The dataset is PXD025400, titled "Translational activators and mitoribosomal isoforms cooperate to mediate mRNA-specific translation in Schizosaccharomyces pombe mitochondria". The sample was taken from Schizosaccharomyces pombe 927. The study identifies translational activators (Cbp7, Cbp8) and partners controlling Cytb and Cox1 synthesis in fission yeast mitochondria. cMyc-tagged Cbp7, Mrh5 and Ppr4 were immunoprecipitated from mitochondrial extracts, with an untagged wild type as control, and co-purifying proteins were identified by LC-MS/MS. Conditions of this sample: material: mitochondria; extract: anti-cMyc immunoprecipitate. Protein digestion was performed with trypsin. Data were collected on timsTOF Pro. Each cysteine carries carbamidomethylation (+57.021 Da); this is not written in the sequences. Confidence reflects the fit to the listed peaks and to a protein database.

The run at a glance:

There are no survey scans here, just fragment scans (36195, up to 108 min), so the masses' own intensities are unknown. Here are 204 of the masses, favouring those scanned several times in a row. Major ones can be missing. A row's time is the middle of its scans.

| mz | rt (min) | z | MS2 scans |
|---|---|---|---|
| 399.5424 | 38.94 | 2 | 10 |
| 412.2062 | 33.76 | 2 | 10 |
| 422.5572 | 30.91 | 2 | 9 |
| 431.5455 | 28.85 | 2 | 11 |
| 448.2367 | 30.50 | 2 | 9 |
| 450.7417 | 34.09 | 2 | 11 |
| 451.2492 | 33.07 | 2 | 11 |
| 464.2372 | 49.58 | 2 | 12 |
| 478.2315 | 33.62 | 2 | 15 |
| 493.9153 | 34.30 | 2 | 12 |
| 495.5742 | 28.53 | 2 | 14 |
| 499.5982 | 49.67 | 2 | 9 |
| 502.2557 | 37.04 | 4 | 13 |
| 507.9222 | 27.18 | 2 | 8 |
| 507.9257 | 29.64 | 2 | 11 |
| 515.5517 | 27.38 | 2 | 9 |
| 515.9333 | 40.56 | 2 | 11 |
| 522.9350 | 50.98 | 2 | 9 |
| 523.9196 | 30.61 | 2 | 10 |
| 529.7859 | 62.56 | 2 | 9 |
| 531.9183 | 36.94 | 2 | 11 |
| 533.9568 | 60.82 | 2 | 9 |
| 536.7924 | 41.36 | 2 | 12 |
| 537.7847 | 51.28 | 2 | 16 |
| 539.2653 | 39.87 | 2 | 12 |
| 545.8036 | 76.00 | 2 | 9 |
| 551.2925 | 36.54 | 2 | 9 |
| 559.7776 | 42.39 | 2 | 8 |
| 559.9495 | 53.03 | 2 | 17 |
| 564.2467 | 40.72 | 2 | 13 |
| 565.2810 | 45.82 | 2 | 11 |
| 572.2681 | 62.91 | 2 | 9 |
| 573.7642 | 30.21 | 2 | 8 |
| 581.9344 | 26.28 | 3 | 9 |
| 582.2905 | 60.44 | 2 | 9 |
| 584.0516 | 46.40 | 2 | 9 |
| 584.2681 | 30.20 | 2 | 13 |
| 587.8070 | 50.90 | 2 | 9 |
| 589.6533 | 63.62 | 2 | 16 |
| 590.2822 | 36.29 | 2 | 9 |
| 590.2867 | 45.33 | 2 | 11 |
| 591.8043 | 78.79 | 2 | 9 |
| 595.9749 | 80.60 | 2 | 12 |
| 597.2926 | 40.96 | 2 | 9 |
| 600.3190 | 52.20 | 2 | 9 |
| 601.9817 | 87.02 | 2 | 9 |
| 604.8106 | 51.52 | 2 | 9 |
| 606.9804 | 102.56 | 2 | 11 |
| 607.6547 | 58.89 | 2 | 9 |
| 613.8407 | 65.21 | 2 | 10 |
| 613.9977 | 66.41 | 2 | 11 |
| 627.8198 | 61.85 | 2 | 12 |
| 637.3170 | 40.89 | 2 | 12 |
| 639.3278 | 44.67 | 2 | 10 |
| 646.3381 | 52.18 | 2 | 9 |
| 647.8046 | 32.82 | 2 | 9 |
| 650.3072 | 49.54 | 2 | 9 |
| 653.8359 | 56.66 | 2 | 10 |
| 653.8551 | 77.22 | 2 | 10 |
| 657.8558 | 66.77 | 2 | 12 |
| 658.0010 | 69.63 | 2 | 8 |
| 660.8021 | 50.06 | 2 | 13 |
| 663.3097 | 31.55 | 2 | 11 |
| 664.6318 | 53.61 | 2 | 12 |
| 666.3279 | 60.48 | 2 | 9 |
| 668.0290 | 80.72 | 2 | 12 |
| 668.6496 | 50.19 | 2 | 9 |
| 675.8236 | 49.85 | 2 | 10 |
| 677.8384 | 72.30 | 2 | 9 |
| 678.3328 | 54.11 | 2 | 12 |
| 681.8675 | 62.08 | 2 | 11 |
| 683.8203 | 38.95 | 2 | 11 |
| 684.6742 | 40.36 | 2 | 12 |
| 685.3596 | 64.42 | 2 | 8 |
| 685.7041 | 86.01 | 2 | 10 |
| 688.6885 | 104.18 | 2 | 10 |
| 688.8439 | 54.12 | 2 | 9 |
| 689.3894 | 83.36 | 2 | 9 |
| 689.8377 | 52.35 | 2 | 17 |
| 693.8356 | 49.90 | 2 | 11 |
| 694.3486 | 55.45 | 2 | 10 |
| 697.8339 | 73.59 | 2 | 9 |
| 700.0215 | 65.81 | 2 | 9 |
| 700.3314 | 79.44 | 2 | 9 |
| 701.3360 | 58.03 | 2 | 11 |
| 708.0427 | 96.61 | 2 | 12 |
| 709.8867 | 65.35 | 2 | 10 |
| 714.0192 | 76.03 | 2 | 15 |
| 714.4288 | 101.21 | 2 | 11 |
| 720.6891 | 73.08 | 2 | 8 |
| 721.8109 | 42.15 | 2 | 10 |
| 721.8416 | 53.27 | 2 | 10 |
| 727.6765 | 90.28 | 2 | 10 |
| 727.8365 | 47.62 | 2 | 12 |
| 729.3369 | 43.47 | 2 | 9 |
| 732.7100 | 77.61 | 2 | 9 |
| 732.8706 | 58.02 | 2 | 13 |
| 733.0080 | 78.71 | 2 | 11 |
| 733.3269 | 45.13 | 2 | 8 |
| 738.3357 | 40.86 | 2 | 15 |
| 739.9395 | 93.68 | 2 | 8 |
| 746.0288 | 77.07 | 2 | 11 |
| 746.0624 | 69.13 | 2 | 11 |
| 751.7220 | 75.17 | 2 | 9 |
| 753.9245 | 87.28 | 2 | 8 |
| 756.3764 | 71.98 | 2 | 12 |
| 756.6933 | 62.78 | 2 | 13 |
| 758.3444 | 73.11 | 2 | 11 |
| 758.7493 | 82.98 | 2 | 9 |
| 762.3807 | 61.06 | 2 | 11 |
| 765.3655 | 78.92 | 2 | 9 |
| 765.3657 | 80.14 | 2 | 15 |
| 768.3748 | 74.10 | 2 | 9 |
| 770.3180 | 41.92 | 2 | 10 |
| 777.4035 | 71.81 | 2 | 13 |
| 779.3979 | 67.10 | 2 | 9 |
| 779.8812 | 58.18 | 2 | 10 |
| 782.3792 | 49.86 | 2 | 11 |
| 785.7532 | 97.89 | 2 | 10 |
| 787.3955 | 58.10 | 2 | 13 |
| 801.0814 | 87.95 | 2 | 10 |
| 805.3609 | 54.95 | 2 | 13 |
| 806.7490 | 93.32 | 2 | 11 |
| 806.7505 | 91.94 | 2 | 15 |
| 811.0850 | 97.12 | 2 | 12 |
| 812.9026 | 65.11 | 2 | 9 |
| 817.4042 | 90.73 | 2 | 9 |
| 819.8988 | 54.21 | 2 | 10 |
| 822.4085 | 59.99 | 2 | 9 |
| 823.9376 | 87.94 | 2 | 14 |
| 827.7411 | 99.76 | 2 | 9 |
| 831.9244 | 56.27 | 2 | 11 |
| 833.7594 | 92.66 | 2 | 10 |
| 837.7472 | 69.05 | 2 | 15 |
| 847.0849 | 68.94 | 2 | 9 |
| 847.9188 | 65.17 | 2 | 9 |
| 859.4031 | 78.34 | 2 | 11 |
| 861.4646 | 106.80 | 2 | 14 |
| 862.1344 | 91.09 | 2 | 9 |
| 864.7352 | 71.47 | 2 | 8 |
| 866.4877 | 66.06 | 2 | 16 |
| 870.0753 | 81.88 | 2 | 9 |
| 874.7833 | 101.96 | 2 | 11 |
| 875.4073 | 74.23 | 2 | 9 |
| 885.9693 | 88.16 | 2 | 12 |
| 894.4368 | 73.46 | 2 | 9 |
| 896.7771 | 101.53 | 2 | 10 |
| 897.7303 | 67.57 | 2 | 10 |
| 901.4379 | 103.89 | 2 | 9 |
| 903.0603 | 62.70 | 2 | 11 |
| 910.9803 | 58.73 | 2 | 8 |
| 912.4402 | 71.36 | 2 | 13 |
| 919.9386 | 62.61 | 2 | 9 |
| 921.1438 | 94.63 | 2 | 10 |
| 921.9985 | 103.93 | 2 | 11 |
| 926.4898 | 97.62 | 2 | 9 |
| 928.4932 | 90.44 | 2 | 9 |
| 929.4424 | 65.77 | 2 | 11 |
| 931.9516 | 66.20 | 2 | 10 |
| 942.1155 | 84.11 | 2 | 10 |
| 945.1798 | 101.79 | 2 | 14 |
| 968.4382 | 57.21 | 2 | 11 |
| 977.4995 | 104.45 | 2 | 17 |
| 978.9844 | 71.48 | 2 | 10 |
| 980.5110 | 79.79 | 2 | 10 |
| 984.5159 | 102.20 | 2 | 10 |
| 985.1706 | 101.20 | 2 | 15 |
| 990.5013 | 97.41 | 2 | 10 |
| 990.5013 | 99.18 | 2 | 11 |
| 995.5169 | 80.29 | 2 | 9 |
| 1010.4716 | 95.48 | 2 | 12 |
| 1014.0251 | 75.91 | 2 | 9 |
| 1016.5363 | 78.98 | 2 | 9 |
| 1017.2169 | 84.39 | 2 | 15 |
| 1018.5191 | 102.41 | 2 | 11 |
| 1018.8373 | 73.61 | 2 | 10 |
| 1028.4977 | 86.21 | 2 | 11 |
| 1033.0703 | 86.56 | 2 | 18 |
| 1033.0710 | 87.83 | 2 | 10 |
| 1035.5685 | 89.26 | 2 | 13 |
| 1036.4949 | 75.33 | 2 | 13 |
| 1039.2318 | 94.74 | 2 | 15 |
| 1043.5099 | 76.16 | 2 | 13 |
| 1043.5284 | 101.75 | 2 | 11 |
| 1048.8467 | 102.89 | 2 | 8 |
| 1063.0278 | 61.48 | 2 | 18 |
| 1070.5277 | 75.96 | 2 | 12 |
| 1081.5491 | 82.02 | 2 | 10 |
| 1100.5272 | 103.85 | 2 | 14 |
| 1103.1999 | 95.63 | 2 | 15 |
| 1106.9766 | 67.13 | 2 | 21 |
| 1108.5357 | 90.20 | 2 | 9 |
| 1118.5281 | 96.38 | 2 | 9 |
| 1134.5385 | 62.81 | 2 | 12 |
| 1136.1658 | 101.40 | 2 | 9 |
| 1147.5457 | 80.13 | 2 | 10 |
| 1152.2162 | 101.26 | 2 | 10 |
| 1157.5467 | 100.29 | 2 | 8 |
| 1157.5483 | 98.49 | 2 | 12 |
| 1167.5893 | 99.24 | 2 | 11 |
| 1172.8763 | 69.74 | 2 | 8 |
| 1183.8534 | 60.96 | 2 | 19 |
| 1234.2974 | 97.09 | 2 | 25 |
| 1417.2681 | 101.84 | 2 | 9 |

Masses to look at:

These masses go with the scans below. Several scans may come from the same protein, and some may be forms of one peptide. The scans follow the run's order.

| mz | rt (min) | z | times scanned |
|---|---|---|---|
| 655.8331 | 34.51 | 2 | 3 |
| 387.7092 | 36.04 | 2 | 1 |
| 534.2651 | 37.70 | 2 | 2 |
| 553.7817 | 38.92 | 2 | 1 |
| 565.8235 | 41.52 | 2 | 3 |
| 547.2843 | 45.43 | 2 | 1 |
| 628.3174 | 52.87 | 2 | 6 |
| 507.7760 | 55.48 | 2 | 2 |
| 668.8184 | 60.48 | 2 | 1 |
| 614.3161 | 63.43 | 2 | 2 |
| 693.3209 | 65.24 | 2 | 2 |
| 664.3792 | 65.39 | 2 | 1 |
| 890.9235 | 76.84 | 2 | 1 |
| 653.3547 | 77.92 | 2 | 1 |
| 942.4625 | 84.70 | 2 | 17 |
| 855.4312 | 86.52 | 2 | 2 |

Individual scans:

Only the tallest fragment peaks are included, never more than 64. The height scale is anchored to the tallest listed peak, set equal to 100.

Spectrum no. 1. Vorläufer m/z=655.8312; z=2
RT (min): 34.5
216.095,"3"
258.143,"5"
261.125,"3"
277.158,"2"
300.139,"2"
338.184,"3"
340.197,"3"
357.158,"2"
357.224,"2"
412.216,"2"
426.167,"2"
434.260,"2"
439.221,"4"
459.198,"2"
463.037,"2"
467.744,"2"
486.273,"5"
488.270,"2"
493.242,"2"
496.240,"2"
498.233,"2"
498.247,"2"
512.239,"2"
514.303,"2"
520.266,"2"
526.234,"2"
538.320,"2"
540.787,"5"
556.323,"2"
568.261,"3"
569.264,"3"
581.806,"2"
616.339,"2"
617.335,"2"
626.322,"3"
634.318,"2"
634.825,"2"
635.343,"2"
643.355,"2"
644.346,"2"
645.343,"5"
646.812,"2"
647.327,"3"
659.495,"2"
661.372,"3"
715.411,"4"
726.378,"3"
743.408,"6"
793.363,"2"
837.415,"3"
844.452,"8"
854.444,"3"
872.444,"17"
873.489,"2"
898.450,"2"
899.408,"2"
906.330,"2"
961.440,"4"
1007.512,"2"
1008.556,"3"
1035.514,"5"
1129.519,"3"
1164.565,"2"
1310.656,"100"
Match: SRLEGTVEYEK
Match confidence: almost certain
Peak identities:
258.143 y2-H2O+
340.197 b3-NH3+
357.224 b3+
439.221 y3+
486.273 b4+
568.261 y4+
616.339 a6+
626.322 b6-H2O+
644.346 b6+
647.327 parent-NH3++
715.411 a7+
726.378 b7-NH3+
743.408 b7+
844.452 a8+
854.444 b8-H2O+
872.444 b8+
1035.514 b9+
1164.565 b10+
1310.656 parent+

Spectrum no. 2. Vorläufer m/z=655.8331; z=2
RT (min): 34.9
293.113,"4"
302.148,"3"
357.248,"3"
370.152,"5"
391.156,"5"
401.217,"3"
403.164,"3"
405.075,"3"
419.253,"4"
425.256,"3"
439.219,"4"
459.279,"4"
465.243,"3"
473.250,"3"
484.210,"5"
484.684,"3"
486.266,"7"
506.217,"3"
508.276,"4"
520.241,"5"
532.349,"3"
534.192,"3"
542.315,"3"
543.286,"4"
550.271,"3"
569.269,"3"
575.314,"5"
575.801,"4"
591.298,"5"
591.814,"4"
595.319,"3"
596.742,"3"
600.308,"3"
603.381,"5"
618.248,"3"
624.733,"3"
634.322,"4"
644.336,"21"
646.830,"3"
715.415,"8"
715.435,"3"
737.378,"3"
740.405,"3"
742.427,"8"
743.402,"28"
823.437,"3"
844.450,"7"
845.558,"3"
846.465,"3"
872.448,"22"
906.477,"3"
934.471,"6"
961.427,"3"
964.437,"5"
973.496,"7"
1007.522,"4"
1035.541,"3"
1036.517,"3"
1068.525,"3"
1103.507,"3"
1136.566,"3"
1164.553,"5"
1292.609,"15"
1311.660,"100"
Same precursor as scan 1 and at about the same time. The peaks in common include that scan's b4+, b6+, b7+, b8+, b10+ and y3+.
Match: SRLEGTVEYEK
Match confidence: almost certain
Peak identities:
439.219 y3+
486.266 b4+
543.286 b5+
644.336 b6+
646.830 parent-H2O++
743.402 b7+
844.450 a8+
872.448 b8+
1164.553 b10+

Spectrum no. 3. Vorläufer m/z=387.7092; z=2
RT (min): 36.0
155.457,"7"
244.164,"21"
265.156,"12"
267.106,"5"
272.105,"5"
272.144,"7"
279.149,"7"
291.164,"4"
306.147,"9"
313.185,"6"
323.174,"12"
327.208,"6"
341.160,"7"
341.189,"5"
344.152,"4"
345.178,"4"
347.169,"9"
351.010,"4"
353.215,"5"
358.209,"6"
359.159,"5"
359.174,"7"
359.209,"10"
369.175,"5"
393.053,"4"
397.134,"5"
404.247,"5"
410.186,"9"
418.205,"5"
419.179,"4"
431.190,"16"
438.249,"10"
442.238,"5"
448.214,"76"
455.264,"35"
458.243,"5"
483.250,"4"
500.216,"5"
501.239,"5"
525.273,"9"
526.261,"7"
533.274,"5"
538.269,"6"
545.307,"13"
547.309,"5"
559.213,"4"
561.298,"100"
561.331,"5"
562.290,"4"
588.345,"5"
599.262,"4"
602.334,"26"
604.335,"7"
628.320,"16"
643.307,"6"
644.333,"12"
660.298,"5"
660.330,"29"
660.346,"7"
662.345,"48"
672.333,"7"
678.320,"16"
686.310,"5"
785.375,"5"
Match: ATFPNPK
Match confidence: almost certain
Peak identities:
244.164 y2+
341.189 y3-NH3+
358.209 y3+
455.264 y4+
602.334 y5+
628.320 b6+

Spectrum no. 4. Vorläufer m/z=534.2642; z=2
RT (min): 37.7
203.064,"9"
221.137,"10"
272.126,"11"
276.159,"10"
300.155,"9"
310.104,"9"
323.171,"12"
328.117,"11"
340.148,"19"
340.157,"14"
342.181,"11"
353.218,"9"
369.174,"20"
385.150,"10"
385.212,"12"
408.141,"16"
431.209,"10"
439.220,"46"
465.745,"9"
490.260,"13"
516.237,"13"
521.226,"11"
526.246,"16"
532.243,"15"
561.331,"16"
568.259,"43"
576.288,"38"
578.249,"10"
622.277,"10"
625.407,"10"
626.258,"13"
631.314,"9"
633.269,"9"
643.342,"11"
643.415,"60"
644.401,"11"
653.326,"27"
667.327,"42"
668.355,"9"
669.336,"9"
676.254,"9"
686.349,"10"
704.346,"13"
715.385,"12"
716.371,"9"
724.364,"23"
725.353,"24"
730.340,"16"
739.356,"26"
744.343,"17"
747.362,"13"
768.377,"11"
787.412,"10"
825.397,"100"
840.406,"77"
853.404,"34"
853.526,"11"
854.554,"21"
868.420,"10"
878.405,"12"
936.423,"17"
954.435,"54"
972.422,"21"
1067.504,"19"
Match: LEGTVEYEK
Match confidence: almost certain
Peak identities:
276.159 y2+
300.155 b3+
439.220 y3+
521.226 VEYE internal
568.259 y4+
667.327 y5+
768.377 y6+
825.397 y7+
936.423 y8-H2O+
954.435 y8+

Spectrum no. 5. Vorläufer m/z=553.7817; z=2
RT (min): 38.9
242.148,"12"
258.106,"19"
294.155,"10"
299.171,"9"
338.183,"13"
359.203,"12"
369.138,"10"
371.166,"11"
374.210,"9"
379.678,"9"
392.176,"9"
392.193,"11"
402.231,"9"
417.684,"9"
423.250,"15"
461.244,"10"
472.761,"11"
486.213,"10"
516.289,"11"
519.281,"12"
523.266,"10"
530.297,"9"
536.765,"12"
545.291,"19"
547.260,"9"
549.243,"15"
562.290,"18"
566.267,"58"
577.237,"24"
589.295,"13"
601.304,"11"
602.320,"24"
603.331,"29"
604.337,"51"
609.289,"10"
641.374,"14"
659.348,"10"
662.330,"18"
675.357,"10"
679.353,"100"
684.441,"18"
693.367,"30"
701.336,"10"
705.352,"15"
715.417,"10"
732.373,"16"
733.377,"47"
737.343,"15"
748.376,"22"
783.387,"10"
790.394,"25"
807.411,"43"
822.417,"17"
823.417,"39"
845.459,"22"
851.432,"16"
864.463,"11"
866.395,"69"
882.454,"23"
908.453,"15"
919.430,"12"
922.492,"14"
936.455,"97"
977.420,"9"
Match: AVEQLNNYR
Match confidence: almost certain
Peak identities:
338.183 y2+
549.243 y4-NH3+
566.267 y4+
662.330 y5-NH3+
679.353 y5+
807.411 y6+
919.430 y7-NH3+
936.455 y7+

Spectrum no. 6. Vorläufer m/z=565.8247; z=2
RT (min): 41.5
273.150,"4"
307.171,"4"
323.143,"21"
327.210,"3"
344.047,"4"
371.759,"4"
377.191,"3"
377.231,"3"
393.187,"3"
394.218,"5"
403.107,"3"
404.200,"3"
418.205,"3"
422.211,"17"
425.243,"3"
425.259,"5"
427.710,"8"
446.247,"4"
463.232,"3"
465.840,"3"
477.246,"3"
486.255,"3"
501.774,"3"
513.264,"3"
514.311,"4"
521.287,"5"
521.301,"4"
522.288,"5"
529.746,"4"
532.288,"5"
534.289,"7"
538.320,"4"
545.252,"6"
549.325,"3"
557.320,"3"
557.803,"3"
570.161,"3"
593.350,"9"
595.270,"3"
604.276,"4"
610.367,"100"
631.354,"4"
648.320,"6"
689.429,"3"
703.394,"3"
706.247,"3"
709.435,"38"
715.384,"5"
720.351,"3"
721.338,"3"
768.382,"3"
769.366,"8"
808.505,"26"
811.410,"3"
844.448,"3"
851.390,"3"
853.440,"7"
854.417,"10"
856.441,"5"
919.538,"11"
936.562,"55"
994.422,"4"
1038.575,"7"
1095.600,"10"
Match: GHQVVPAPLGR
Match confidence: highly likely
Peak identities:
323.143 b3+
394.218 a4+
404.200 b4-H2O+
422.211 b4+
521.287 b5+
610.367 y6+
709.435 y7+
808.505 y8+
919.538 y9-NH3+
936.562 y9+

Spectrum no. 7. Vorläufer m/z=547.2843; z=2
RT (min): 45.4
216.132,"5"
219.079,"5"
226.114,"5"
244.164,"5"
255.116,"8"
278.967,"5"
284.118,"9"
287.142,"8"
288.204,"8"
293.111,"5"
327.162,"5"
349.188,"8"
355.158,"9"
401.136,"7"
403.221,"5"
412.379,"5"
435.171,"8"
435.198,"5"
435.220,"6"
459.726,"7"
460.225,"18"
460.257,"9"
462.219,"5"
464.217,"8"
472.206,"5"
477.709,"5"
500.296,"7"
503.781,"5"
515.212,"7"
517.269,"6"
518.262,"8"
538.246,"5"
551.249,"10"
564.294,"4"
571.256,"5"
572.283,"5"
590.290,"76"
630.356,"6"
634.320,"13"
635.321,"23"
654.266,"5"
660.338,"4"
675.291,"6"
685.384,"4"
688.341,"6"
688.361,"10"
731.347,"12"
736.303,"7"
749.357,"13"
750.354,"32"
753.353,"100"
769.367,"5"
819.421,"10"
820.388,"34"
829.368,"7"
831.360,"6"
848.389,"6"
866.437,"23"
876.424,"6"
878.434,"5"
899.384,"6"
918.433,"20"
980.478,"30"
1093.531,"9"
Match: INIYGEQTR
Match confidence: almost certain
Peak identities:
572.283 y5-H2O+
590.290 y5+
753.353 y6+
866.437 y7+
980.478 y8+

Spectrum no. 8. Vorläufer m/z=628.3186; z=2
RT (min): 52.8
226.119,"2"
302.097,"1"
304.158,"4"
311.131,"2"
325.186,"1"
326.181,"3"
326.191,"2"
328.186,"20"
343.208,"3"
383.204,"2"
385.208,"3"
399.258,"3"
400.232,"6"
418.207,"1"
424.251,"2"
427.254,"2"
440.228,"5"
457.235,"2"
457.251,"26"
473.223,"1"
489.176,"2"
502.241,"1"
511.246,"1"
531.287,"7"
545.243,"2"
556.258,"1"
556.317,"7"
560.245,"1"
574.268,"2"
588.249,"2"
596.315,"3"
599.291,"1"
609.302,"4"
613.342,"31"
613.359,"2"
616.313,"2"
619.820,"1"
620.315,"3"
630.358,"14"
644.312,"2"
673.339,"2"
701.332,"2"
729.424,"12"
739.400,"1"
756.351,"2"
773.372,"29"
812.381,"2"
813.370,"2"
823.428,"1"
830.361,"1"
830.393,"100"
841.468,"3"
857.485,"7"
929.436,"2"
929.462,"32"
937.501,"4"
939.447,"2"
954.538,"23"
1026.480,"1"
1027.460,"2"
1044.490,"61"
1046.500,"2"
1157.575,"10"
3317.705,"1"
Match: DGEPQVVLNER
Match confidence: almost certain
Peak identities:
302.097 b3+
304.158 y2+
325.186 PQV internal
418.207 y3+
531.287 y4+
630.358 y5+
729.424 y6+
857.485 y7+
937.501 y8-NH3+
954.538 y8+
Apparently also in the isolation window: VLDVGCGVGGPAR, 2+, precursor 628.82. Ions: b3+ 328.186, y3+ 343.208, y4+ 400.232, b4+ 427.254, y5+ 457.251, y6+ 556.317, y7+ 613.342, b7+ 701.332, y8+ 773.372, y9+ 830.393, y10+ 929.462, y11+ 1044.490, y12+ 1157.575

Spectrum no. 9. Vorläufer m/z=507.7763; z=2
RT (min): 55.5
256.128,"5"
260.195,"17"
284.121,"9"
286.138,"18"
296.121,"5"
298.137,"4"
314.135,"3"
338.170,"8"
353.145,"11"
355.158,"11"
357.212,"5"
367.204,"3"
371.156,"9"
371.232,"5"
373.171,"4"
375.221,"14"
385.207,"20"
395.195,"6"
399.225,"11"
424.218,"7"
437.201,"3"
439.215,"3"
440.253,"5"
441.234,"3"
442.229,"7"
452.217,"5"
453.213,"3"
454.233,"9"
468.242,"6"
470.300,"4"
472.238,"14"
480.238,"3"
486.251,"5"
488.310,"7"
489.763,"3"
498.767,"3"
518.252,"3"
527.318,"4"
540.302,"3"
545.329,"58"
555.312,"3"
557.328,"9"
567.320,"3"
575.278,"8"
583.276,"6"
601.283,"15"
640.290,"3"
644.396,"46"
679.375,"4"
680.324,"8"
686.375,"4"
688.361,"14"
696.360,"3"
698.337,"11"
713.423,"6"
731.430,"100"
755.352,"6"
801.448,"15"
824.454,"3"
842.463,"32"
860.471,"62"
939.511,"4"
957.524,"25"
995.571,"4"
Match: GPESVGLDIK
Match confidence: almost certain
Peak identities:
256.128 a3+
260.195 y2+
284.121 b3+
286.138 GLD internal
296.121 PES-H2O internal
314.135 PES internal
353.145 b4-H2O+
357.212 y3-H2O+
371.156 b4+
373.171 ESVG internal
375.221 y3+
385.207 VGLD internal
399.225 GLDI internal
452.217 b5-H2O+
470.300 y4-H2O+
488.310 y4+
498.767 parent-H2O++
527.318 y5-H2O+
545.329 y5+
644.396 y6+
713.423 y7-H2O+
731.430 y7+
755.352 b8+
842.463 y8-H2O+
860.471 y8+
939.511 y9-H2O+
957.524 y9+

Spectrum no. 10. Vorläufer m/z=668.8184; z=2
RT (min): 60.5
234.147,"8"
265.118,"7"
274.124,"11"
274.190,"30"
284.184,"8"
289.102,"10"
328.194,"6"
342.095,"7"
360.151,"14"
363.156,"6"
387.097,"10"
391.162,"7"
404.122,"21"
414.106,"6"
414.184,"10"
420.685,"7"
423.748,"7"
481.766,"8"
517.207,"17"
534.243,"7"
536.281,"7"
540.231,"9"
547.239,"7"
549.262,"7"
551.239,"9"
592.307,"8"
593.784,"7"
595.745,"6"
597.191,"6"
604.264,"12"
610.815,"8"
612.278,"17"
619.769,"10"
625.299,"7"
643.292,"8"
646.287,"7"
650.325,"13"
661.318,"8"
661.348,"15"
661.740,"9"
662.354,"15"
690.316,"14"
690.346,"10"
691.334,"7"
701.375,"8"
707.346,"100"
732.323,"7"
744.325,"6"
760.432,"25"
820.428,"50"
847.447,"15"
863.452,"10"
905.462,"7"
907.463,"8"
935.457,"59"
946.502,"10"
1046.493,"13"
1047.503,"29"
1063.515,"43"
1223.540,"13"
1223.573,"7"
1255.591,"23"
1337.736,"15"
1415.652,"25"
Match: ICQDIGNFDVR
Match confidence: almost certain
Peak identities:
274.124 b2+
274.190 y2+
404.122 CQD internal
517.207 b4+
536.281 y4+
612.278 y10++
650.325 y5+
690.316 y6-NH3+
707.346 y6+
820.428 y7+
935.457 y8+
1046.493 y9-NH3+
1063.515 y9+
1223.540 y10+

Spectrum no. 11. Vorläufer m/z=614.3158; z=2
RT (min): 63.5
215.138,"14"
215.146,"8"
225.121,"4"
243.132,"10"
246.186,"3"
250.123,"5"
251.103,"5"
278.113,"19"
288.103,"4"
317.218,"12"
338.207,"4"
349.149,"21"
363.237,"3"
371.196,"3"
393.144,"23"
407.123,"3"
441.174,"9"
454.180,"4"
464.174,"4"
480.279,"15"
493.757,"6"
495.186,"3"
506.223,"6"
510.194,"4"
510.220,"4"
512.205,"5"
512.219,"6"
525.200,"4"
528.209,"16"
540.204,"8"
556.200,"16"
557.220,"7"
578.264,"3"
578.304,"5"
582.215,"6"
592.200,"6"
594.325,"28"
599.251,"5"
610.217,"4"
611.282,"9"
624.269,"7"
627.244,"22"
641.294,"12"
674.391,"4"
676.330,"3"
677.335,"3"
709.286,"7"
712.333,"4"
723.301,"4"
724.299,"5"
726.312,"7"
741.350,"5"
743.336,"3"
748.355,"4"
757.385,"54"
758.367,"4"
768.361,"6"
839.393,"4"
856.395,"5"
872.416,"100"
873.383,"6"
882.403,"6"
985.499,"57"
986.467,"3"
Match: ELIDYNYAVK
Match confidence: almost certain
Peak identities:
215.138 a2+
225.121 b2-H2O+
243.132 b2+
278.113 YN internal
317.218 y3+
338.207 b3-H2O+
349.149 NYA internal
393.144 DYN internal
441.174 YNY internal
480.279 y4+
506.223 IDYN internal
556.200 DYNY internal
594.325 y5+
748.355 b6+
757.385 y6+
872.416 y7+
985.499 y8+

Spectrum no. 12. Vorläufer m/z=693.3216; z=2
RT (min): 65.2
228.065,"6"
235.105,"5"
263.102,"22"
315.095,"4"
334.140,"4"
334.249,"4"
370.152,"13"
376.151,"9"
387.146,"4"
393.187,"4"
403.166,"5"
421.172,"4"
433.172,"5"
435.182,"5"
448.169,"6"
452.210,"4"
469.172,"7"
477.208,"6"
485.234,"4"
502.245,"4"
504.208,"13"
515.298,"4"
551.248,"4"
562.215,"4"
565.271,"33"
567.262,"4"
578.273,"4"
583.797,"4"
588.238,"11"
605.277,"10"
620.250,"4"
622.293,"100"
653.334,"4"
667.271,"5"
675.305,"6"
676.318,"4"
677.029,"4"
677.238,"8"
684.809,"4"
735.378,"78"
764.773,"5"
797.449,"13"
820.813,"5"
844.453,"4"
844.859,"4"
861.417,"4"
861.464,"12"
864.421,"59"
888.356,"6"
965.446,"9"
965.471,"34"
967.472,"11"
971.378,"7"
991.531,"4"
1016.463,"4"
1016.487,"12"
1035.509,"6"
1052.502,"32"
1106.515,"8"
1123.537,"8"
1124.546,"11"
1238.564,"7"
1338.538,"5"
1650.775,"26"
Match: FDASTELGFNER
Match confidence: almost certain
Peak identities:
235.105 a2+
263.102 b2+
334.140 b3+
421.172 b4+
504.208 b5-H2O+
565.271 y4+
622.293 y5+
684.809 parent-NH3++
735.378 y6+
864.421 y7+
965.471 y8+
1052.502 y9+
1106.515 y10-NH3+
1123.537 y10+
1124.546 y10+ isotope
1238.564 y11+

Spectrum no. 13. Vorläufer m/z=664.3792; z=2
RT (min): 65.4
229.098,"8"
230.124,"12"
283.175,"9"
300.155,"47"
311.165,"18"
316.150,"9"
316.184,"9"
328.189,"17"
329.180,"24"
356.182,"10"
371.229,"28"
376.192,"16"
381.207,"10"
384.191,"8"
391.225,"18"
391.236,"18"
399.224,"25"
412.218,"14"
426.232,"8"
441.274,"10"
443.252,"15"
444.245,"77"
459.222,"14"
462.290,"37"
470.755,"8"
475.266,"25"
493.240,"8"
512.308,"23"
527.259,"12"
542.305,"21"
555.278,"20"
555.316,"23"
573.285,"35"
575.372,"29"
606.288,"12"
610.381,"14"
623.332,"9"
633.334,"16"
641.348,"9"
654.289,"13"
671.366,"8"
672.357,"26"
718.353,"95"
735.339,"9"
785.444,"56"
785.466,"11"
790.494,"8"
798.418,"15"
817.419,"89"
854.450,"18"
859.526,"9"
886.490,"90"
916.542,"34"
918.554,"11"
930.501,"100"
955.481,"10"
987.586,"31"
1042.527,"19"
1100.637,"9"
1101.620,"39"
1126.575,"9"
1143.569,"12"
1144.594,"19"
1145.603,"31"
Match: INTLTLVEPAEK
Match confidence: almost certain
Peak identities:
329.180 b3+
426.232 y4-H2O+
443.252 TLVE internal
444.245 y4+
542.305 y10-NH3++
555.278 y5-H2O+
573.285 y5+
672.357 y6+
785.444 y7+
886.490 y8+
1100.637 y10+
Apparently also in the isolation window: ILNAGANVILTTK, 2+, precursor 664.40. Ions: y4+ 462.290, y5+ 575.372, y8+ 859.526, y9+ 916.542, y10+ 987.586, y11+ 1101.620

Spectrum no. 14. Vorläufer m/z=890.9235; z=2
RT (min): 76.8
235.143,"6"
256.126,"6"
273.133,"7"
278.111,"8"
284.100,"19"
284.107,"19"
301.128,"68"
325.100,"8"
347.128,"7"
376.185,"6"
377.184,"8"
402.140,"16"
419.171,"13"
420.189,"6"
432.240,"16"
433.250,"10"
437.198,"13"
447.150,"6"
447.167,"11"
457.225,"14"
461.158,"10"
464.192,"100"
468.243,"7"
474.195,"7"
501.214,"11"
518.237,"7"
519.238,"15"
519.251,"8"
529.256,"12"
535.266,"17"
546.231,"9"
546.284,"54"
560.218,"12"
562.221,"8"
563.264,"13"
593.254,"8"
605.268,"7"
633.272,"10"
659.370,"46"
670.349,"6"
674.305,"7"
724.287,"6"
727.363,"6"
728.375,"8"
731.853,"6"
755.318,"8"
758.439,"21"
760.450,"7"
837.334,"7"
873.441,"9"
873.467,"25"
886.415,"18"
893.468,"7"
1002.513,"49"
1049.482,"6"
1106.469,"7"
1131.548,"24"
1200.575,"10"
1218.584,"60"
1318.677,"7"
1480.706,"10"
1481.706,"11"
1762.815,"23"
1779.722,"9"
Match: WNYVSEEDVLNVDAK
Match confidence: almost certain
Peak identities:
273.133 a2+
278.111 NY internal
284.100 b2-NH3+
301.128 b2+
377.184 NYV internal
432.240 y4+
447.167 b3-NH3+
457.225 EDVL internal
464.192 b3+
529.256 y5-NH3+
535.266 a4+
546.231 b4-NH3+
546.284 y5+
563.264 b4+
633.272 b5-NH3+
659.370 y6+
731.853 y13-H2O++
758.439 y7+
873.467 y8+
1002.513 y9+
1131.548 y10+
1200.575 y11-H2O+
1218.584 y11+
1480.706 y13+
1481.706 y13+ isotope

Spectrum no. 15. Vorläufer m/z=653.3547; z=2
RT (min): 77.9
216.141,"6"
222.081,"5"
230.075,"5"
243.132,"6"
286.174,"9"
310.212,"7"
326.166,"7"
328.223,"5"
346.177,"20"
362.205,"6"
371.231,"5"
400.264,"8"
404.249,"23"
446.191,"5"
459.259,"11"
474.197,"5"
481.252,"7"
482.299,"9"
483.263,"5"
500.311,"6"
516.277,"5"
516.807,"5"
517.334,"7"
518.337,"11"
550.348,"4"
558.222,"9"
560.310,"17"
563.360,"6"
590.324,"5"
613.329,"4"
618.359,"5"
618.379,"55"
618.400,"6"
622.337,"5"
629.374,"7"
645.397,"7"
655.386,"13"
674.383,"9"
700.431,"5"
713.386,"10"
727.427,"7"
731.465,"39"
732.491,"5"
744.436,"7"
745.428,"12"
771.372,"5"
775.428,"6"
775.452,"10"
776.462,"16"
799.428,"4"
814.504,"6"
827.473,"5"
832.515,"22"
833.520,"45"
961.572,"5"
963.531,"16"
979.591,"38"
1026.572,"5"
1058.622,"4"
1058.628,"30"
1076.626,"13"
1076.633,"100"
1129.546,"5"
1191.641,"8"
Match: NDPFTLTIAVSK
Match confidence: almost certain
Peak identities:
230.075 b2+
286.174 TIA internal
310.212 LTI-H2O internal
328.223 LTI internal
346.177 PFT internal
362.205 FTL internal
371.231 IAVS internal
404.249 y4+
459.259 PFTL internal
474.197 b4+
500.311 y5-NH3+
517.334 y5+
558.222 b5-NH3+
560.310 PFTLT internal
618.379 y6+
731.465 y7+
771.372 b7-H2O+
814.504 y8-H2O+
832.515 y8+
961.572 y9-H2O+
979.591 y9+
1058.622 y10-H2O+
1076.633 y10+

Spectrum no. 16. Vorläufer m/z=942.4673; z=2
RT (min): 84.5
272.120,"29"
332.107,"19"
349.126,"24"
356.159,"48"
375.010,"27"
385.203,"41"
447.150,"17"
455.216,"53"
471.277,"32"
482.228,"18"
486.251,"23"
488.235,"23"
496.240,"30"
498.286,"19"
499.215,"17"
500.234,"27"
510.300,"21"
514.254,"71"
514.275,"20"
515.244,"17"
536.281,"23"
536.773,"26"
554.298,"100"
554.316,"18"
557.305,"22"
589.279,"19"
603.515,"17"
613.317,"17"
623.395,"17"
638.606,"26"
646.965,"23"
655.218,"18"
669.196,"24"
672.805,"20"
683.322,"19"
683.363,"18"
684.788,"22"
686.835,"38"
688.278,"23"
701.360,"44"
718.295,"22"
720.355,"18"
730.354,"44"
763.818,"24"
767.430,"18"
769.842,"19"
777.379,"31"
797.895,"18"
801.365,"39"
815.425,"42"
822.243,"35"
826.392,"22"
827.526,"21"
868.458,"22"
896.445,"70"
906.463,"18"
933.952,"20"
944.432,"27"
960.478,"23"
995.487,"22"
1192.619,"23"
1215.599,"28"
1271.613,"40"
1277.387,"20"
Match: GDVLEVGSGPGTNFPFYK
Match confidence: highly likely
Peak identities:
272.120 b3+
385.203 b4+
486.251 a5+
496.240 b5-H2O+
514.254 b5+
554.298 y4+
613.317 b6+
701.360 y5+
797.895 y15-H2O++
815.425 y6+
933.952 parent-NH3++
1271.613 y12+

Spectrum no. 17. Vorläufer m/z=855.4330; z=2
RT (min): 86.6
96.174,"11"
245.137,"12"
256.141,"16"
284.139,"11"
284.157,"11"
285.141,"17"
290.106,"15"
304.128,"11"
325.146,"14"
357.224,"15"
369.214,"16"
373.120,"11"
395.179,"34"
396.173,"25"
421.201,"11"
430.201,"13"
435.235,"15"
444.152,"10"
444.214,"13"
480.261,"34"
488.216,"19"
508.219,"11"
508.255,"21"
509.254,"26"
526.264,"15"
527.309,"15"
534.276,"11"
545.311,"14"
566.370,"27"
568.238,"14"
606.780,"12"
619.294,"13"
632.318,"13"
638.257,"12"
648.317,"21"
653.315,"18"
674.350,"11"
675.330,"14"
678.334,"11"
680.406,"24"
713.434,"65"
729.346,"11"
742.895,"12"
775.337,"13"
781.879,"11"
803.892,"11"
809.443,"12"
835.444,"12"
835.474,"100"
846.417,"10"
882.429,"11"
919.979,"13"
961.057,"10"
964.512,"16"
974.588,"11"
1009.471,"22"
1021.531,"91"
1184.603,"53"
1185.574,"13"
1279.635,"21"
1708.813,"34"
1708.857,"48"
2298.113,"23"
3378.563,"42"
Match: EPWLYGEPYTSLVR
Match confidence: highly likely
Peak identities:
395.179 b3-H2O+
508.255 b4-H2O+
526.264 b4+
835.474 y7+
846.417 parent-H2O++
964.512 y8+
1021.531 y9+
1184.603 y10+

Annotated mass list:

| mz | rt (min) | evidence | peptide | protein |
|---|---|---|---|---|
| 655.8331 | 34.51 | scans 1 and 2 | SRLEGTVEYEK | gls2 |
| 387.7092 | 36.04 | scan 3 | ATFPNPK | gls2 |
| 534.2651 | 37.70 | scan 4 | LEGTVEYEK | gls2 |
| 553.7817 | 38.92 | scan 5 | AVEQLNNYR | SPBC3B9.04 |
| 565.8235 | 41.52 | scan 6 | GHQVVPAPLGR | gls2 |
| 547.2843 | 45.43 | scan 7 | INIYGEQTR | gls2 |
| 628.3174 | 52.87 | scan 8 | DGEPQVVLNER | gls2 |
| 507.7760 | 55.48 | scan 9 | GPESVGLDIK | gls2 |
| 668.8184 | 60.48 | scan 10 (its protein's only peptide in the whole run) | ICQDIGNFDVR | usp107 (rests on one peptide) |
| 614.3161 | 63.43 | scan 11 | ELIDYNYAVK | gls2 |
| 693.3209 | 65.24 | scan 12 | FDASTELGFNER | gls2 |
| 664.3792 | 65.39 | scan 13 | INTLTLVEPAEK | SPBC3B9.04 |
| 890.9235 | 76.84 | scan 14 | WNYVSEEDVLNVDAK | gls2 |
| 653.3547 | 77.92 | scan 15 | NDPFTLTIAVSK | gls2 |
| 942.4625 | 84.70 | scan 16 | GDVLEVGSGPGTNFPFYK | SPBC3B9.04 |
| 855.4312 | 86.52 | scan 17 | EPWLYGEPYTSLVR | gls2 |

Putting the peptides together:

- Scans 1, 2, 3, 4, 6, 7, 8, 9, 11, 12, 14, 15 and 17: 12 peptides of Glucosidase 2 subunit alpha (gls2, Q9US55). These scans cover residues 109-119, 127-138, 182-192, 230-239, 383-397, 426-432, 464-473, 667-680, 771-781, 807-818 and 881-889 of its 923 residues.
- Scans 5, 13 and 16: 3 peptides of Uncharacterized methyltransferase C3B9.04, mitochondrial (SPBC3B9.04, O43033). These scans cover residues 86-103, 107-118 and 167-175 of its 248 residues.